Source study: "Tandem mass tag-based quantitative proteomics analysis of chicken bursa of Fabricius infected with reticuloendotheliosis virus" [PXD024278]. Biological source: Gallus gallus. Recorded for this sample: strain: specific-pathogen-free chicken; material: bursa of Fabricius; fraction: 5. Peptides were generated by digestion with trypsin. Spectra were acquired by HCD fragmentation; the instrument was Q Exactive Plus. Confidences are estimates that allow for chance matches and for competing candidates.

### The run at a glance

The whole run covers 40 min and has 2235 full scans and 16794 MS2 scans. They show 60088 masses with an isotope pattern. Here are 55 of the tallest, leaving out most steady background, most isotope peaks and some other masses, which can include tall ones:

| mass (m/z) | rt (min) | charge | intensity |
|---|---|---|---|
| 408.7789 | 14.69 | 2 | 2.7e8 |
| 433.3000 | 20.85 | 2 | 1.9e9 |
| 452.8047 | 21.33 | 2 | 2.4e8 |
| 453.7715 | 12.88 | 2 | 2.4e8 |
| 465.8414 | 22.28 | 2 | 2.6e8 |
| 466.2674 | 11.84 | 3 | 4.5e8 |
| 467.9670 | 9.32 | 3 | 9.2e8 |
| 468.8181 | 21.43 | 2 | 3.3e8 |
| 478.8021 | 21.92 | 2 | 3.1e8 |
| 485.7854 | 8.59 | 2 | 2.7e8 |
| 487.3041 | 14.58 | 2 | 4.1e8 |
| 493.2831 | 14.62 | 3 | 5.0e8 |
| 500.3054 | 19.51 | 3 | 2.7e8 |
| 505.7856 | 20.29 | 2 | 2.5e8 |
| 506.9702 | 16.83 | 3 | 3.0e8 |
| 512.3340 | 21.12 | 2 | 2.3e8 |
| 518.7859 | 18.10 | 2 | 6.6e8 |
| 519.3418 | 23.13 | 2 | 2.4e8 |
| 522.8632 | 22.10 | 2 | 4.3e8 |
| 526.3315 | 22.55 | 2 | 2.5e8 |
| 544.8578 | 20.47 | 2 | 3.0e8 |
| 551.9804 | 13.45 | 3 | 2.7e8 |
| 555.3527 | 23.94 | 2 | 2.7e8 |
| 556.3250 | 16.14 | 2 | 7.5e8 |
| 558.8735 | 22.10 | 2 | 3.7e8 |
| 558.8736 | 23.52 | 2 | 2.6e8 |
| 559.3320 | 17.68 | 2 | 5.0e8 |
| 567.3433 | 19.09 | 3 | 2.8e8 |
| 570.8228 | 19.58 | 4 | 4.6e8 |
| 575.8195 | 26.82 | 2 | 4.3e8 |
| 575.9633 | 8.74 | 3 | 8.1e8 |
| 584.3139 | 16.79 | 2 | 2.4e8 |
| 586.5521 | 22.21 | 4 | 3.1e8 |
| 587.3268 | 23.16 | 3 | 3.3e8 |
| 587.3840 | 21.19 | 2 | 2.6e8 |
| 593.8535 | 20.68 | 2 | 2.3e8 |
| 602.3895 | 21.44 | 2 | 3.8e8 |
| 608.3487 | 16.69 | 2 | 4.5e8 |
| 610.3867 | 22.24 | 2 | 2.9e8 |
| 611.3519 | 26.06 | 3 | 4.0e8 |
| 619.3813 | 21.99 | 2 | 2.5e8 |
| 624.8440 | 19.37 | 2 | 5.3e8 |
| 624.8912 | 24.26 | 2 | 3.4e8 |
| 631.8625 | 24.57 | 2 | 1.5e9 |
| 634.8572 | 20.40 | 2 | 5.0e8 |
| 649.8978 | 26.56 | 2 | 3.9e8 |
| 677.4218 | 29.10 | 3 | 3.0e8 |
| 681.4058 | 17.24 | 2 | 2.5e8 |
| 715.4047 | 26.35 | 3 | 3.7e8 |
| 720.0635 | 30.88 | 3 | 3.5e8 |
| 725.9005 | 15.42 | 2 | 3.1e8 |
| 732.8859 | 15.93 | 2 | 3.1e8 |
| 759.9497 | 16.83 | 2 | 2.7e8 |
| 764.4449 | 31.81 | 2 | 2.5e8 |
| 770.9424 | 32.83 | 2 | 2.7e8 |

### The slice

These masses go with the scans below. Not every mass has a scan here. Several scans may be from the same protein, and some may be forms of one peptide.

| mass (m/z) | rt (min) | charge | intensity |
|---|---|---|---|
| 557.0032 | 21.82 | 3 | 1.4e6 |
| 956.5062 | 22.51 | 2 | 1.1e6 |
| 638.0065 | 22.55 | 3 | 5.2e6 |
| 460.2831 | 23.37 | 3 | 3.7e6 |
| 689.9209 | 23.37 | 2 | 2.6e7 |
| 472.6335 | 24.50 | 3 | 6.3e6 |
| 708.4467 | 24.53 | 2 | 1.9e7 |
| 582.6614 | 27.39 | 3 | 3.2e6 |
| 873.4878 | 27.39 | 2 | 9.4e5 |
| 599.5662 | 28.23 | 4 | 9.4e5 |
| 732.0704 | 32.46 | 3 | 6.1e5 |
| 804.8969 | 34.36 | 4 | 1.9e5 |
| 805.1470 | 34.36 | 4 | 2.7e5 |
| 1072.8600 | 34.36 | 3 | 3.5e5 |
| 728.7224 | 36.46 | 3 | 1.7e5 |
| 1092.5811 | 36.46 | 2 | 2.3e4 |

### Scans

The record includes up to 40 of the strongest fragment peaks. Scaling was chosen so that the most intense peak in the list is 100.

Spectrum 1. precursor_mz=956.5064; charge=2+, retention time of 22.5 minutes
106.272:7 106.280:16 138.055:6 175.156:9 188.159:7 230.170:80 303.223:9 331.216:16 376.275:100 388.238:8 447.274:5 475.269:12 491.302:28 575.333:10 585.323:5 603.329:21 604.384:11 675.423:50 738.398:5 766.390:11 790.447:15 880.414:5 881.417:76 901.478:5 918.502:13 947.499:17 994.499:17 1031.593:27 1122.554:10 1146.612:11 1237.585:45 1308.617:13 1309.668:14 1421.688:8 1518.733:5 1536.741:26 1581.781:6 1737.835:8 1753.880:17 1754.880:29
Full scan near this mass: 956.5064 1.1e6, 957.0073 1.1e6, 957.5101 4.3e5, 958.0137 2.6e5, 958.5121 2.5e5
Ranked matches:
1) [TMT6plex]-TGSQYDIQDAIDK[TMT6plex] | almost certain
Labelled peaks: cleaved tag at 230.170, a1 at 303.223, b1 at 331.216, y1 at 376.275, b2 at 388.238, a3 at 447.274, b3 at 475.269, y2 at 491.302, a4 at 575.333, b4-H2O at 585.323, b4 at 603.329, y3 at 604.384, y4 at 675.423, a5 at 738.398, b5 at 766.390, y5 at 790.447, b6 at 881.417, y6-NH3 at 901.478, y6 at 918.502, parent-H2O++ at 947.499, b7 at 994.499, y7 at 1031.593, b8 at 1122.554, y8 at 1146.612, b9 at 1237.585, b10 at 1308.617, y9 at 1309.668, b11 at 1421.688, b12-H2O at 1518.733, b12 at 1536.741, y12 at 1581.781

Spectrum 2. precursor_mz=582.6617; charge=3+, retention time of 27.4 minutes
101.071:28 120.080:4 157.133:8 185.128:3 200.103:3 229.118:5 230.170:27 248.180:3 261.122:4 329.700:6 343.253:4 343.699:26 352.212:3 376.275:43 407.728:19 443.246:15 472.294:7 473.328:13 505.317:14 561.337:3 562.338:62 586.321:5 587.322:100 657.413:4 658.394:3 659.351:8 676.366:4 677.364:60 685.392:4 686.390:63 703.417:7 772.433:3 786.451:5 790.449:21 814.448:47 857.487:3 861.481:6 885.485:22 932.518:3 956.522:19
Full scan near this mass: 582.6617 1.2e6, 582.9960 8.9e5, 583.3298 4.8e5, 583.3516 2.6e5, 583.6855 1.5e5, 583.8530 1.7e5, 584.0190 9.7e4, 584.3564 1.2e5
Ranked matches:
1) [TMT6plex]-LEDVQAALDGEK[TMT6plex] | almost certain
Labelled peaks: Q immonium at 101.071, AL-CO internal at 157.133, AL internal at 185.128, QA internal at 200.103, LD internal at 229.118, cleaved tag at 230.170, b1 at 343.253, y1 at 376.275, b2 at 472.294, y2 at 505.317, y3 at 562.338, b3 at 587.322, a4 at 658.394, y4-H2O at 659.351, y4 at 677.364, b4 at 686.390, y5-H2O at 772.433, a5 at 786.451, y5 at 790.449, b5 at 814.448, a6 at 857.487, y6 at 861.481, b6 at 885.485, y7 at 932.518, b7 at 956.522

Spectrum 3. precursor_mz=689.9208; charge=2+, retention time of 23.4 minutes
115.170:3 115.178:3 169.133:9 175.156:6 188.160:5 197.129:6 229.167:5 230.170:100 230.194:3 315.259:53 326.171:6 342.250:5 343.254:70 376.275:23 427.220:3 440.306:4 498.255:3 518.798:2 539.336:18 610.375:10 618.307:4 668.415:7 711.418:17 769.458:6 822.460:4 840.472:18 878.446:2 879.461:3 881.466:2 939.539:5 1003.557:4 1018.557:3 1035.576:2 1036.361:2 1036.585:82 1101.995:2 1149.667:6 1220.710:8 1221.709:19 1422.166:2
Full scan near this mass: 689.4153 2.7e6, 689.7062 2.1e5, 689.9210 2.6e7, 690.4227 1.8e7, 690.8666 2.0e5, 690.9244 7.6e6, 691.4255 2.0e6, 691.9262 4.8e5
Ranked matches:
1) [TMT6plex]-LPVETAYK[TMT6plex] | almost certain
Labelled peaks: PV-CO internal at 169.133, PV internal at 197.129, cleaved tag at 230.170, a1 at 315.259, PVE internal at 326.171, b1 at 343.254, y1 at 376.275, PVET internal at 427.220, b2 at 440.306, PVETA internal at 498.255, y7++ at 518.798, y2 at 539.336, y3 at 610.375, b4 at 668.415, y4 at 711.418, b5 at 769.458, y5-H2O at 822.460, y5 at 840.472, y6 at 939.539, b7 at 1003.557, y7-H2O at 1018.557, y7 at 1036.585

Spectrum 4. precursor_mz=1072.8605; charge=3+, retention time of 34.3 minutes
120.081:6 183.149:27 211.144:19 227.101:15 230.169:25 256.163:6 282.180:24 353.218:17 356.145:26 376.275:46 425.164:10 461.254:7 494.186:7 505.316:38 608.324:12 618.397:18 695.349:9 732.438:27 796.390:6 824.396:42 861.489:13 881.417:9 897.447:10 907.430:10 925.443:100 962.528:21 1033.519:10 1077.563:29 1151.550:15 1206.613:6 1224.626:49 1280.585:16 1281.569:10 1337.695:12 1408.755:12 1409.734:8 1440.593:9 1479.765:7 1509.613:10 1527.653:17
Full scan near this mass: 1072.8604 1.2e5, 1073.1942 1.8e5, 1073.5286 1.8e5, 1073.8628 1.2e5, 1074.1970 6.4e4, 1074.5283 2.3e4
Ranked matches:
1) [TMT6plex]-SGSFSETPEEC[Carbamidomethyl]SPIAAIFDTENLEK[TMT6plex] | almost certain
Labelled peaks: F immonium at 120.081, PI-CO internal at 183.149, PI internal at 211.144, PE internal at 227.101, cleaved tag at 230.169, IAA internal at 256.163, PIA internal at 282.180, PIAA internal at 353.218, PEE internal at 356.145, y1 at 376.275, b3 at 461.254, y2 at 505.316, b4 at 608.324, y3 at 618.397, b5 at 695.349, y4 at 732.438, b6 at 824.396, y5 at 861.489, a7 at 897.447, b7-H2O at 907.430, b7 at 925.443, y6 at 962.528, y16++ at 1033.519, y7 at 1077.563, b9 at 1151.550, y8-H2O at 1206.613, y8 at 1224.626, b10 at 1280.585, y9 at 1337.695, y10 at 1408.755, b11 at 1440.593, y11 at 1479.765, b12-H2O at 1509.613, b12 at 1527.653

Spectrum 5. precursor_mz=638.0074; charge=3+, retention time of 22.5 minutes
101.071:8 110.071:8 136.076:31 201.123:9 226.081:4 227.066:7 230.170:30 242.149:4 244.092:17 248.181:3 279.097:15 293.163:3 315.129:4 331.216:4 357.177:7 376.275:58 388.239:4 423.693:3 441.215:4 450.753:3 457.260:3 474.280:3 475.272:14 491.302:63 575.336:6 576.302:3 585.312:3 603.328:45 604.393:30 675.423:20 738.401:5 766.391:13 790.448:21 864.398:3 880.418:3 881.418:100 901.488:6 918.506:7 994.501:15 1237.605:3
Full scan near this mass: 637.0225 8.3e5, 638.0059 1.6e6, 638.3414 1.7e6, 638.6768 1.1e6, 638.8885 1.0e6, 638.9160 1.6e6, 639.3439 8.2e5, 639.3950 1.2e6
Same neutral mass as scan 1, in a different charge state and at about the same time. Recurring here: that scan's b5, b6, b7, y1, y2, y4, y5 and y6.
Ranked matches:
1) [TMT6plex]-TGSQYDIQDAIDK[TMT6plex] | almost certain
Labelled peaks: Q immonium at 101.071, Y immonium at 136.076, cleaved tag at 230.170, IQ internal at 242.149, QD internal at 244.092, YD internal at 279.097, QDA internal at 315.129, b1 at 331.216, DIQ internal at 357.177, y1 at 376.275, b2 at 388.239, y6-H2O++ at 450.753, b3-H2O at 457.260, b3 at 475.272, y2 at 491.302, a4 at 575.336, b4-H2O at 585.312, b4 at 603.328, y4 at 675.423, a5 at 738.401, b5 at 766.391, y5 at 790.448, b6-NH3 at 864.398, b6 at 881.418, y6-NH3 at 901.488, y6 at 918.506, b7 at 994.501

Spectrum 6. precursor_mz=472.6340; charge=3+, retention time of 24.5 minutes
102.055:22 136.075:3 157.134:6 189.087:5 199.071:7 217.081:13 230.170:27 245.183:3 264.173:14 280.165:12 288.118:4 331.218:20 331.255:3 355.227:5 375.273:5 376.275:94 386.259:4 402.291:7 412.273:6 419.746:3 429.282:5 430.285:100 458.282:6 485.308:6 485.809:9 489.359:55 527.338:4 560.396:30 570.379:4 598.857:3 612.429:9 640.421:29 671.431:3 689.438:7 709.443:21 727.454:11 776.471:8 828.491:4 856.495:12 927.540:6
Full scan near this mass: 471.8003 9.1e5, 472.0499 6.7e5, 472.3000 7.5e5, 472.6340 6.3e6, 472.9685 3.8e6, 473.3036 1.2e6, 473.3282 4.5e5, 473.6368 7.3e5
Ranked matches:
1) [TMT6plex]-TVPLSEAIK[TMT6plex] | almost certain
Labelled peaks: E immonium at 102.055, SE-CO internal at 189.087, SE-H2O internal at 199.071, SE internal at 217.081, cleaved tag at 230.170, y2++ at 245.183, SEA internal at 288.118, b1 at 331.218, y1 at 376.275, a2 at 402.291, b2-H2O at 412.273, b2 at 430.285, y2 at 489.359, b3 at 527.338, y3 at 560.396, a4 at 612.429, b4 at 640.421, y4-H2O at 671.431, y4 at 689.438, b5-H2O at 709.443, b5 at 727.454, y5 at 776.471, b6 at 856.495, b7 at 927.540

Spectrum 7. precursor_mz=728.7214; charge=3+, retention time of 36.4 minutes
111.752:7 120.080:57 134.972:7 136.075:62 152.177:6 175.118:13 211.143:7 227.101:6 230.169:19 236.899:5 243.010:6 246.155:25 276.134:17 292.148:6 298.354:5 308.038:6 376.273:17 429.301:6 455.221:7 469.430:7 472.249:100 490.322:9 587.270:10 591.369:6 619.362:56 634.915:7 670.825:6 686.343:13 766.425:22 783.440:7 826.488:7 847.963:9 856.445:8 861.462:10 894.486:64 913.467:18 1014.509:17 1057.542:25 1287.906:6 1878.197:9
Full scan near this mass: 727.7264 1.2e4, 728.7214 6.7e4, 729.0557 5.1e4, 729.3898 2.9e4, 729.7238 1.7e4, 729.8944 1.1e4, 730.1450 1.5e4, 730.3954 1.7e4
Ranked matches:
1) [TMT6plex]-FLEFQYLTGGLVDPEAR | almost certain
Labelled peaks: F immonium at 120.080, Y immonium at 136.075, y1 at 175.118, PE internal at 227.101, cleaved tag at 230.169, y2 at 246.155, FQ internal at 276.134, y4-NH3 at 455.221, y4 at 472.249, b2 at 490.322, y5 at 587.270, a3 at 591.369, b3 at 619.362, y6 at 686.343, b4 at 766.425, y8 at 856.445, b5 at 894.486, y9 at 913.467, y10 at 1014.509, b6 at 1057.542

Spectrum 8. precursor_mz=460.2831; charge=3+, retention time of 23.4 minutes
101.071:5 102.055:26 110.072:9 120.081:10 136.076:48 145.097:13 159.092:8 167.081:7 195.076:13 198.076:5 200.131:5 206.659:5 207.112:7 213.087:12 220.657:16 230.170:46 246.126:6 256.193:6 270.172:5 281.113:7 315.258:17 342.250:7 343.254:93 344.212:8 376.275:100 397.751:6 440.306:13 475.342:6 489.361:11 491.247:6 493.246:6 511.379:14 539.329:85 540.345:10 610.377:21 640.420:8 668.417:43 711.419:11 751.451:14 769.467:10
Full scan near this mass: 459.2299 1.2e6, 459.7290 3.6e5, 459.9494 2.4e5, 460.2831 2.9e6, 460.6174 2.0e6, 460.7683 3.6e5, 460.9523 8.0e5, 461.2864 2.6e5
Same neutral mass as scan 3, in a different charge state and at about the same time. The peaks in common include scan 3's b1, b2, b4, b5, y1, y3 and y4.
Ranked matches:
1) [TMT6plex]-LPVETAYK[TMT6plex] | almost certain
Labelled peaks: E immonium at 102.055, Y immonium at 136.076, cleaved tag at 230.170, y2++ at 270.172, a1 at 315.258, b1 at 343.254, y1 at 376.275, b2 at 440.306, a3 at 511.379, y3 at 610.377, a4 at 640.420, b4 at 668.417, y4 at 711.419, b5-H2O at 751.451, b5 at 769.467

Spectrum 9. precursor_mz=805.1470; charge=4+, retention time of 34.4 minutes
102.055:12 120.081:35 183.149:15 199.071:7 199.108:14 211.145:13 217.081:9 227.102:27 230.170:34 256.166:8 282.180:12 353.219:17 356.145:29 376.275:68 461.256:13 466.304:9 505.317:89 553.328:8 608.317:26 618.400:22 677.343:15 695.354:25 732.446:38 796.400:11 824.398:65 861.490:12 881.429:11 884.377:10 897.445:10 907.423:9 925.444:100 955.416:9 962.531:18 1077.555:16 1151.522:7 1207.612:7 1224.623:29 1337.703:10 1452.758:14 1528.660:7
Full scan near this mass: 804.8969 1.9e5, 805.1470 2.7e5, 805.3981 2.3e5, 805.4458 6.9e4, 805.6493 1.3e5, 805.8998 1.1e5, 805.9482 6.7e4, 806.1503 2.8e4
Ranked matches:
1) [TMT6plex]-SGSFSETPEEC[Carbamidomethyl]SPIAAIFDTENLEK[TMT6plex] with an M+1 precursor | almost certain
Labelled peaks: E immonium at 102.055, F immonium at 120.081, PI-CO internal at 183.149, SE-H2O internal at 199.071, TP internal at 199.108, PI internal at 211.145, SE internal at 217.081, PE internal at 227.102, cleaved tag at 230.170, IAA internal at 256.166, PIA internal at 282.180, PIAA internal at 353.219, PEE internal at 356.145, y1 at 376.275, b3 at 461.256, PIAAI internal at 466.304, y2 at 505.317, b4 at 608.317, y3 at 618.400, b5-H2O at 677.343, b5 at 695.354, y4 at 732.446, a6 at 796.400, b6 at 824.398, y5 at 861.490, a7 at 897.445, b7-H2O at 907.423, b7 at 925.444, y6 at 962.531, y7 at 1077.555, b9 at 1151.522, y8-NH3 at 1207.612, y8 at 1224.623, y9 at 1337.703

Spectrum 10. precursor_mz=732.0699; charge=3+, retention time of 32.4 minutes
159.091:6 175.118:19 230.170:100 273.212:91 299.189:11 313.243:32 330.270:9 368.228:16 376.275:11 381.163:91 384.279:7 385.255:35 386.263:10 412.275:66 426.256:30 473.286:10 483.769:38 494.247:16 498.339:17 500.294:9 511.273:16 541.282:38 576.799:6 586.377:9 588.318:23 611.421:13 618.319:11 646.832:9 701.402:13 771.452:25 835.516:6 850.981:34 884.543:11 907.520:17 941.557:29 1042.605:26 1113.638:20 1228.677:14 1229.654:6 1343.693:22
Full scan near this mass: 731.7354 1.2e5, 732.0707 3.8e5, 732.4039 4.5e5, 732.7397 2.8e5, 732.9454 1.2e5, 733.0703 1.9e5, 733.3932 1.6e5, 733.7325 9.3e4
Ranked matches:
1) [TMT6plex]-C[Trioxidation]IK[TMT6plex]DDATGLC[Carbamidomethyl]LLPLR | highly likely
Labelled peaks: y1 at 175.118, cleaved tag at 230.170, y3-NH3 at 368.228, b1 at 381.163, y3 at 385.255, b3++ at 426.256, b4++ at 483.769, b2 at 494.247, y4 at 498.339, b5++ at 541.282, b6++ at 576.799, IK[TMT6plex]D internal at 586.377, K[TMT6plex]DD internal at 588.318, y5 at 611.421, b7-H2O++ at 618.319, b8-H2O++ at 646.832, IK[TMT6plex]DD internal at 701.402, y6 at 771.452, y13++ at 850.981, y7 at 884.543, y14++ at 907.520, y8 at 941.557, y9 at 1042.605, y10 at 1113.638, y11 at 1228.677, y12 at 1343.693

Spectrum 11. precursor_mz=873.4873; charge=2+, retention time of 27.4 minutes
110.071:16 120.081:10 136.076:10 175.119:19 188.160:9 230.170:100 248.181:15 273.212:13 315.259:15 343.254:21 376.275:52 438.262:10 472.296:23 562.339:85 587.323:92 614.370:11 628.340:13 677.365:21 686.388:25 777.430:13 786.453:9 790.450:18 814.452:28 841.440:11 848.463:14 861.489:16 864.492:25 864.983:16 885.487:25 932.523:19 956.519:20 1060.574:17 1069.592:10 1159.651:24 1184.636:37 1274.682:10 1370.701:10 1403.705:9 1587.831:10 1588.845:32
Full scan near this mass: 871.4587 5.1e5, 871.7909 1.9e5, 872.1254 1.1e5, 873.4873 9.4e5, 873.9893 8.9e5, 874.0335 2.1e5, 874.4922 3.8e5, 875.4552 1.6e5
The same neutral mass as scan 2, at another charge and at about the same time. The peaks in common include scan 2's b6, b7, y1, y3, y4, y5, y6 and y7.
Ranked matches:
1) [TMT6plex]-LEDVQAALDGEK[TMT6plex] | almost certain
Labelled peaks: cleaved tag at 230.170, a1 at 315.259, b1 at 343.254, y1 at 376.275, b2 at 472.296, y3 at 562.339, b3 at 587.323, y4 at 677.365, b4 at 686.388, a5 at 786.453, y5 at 790.450, b5 at 814.452, y6 at 861.489, b6 at 885.487, y7 at 932.523, b7 at 956.519, y8 at 1060.574, y9 at 1159.651, b9 at 1184.636, y10 at 1274.682, b11 at 1370.701, y11 at 1403.705

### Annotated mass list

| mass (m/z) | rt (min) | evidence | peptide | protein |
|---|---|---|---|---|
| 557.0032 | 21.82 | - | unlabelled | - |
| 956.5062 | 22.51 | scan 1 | [TMT6plex]-TGSQYDIQDAIDK[TMT6plex] | DSP |
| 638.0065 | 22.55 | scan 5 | [TMT6plex]-TGSQYDIQDAIDK[TMT6plex] | DSP |
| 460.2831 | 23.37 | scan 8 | [TMT6plex]-LPVETAYK[TMT6plex] | DSP |
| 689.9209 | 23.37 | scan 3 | [TMT6plex]-LPVETAYK[TMT6plex] | DSP |
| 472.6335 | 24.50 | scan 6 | [TMT6plex]-TVPLSEAIK[TMT6plex] | DSP |
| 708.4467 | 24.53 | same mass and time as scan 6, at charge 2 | [TMT6plex]-TVPLSEAIK[TMT6plex] | DSP |
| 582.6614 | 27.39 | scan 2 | [TMT6plex]-LEDVQAALDGEK[TMT6plex] | NCOA5 |
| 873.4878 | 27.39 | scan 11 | [TMT6plex]-LEDVQAALDGEK[TMT6plex] | NCOA5 |
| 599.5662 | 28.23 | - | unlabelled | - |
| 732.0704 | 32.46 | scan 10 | [TMT6plex]-C[Trioxidation]IK[TMT6plex]DDATGLC[Carbamidomethyl]LLPLR | DSP |
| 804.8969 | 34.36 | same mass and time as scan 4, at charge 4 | [TMT6plex]-SGSFSETPEEC[Carbamidomethyl]SPIAAIFDTENLEK[TMT6plex] | DSP |
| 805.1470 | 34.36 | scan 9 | [TMT6plex]-SGSFSETPEEC[Carbamidomethyl]SPIAAIFDTENLEK[TMT6plex] with an M+1 precursor | DSP |
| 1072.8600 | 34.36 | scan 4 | [TMT6plex]-SGSFSETPEEC[Carbamidomethyl]SPIAAIFDTENLEK[TMT6plex] | DSP |
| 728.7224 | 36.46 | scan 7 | [TMT6plex]-FLEFQYLTGGLVDPEAR | DSP |
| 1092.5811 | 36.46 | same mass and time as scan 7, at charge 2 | [TMT6plex]-FLEFQYLTGGLVDPEAR | DSP |

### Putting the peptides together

- Scans 1, 3, 4, 5, 6, 7, 8, 9 and 10: 6 peptides of Desmoplakin (DSP, A0A8V0Y884). These scans cover residues 2108-2116, 2390-2397, 2437-2451, 2528-2540, 2598-2622 and 2719-2735 of its 2861 residues.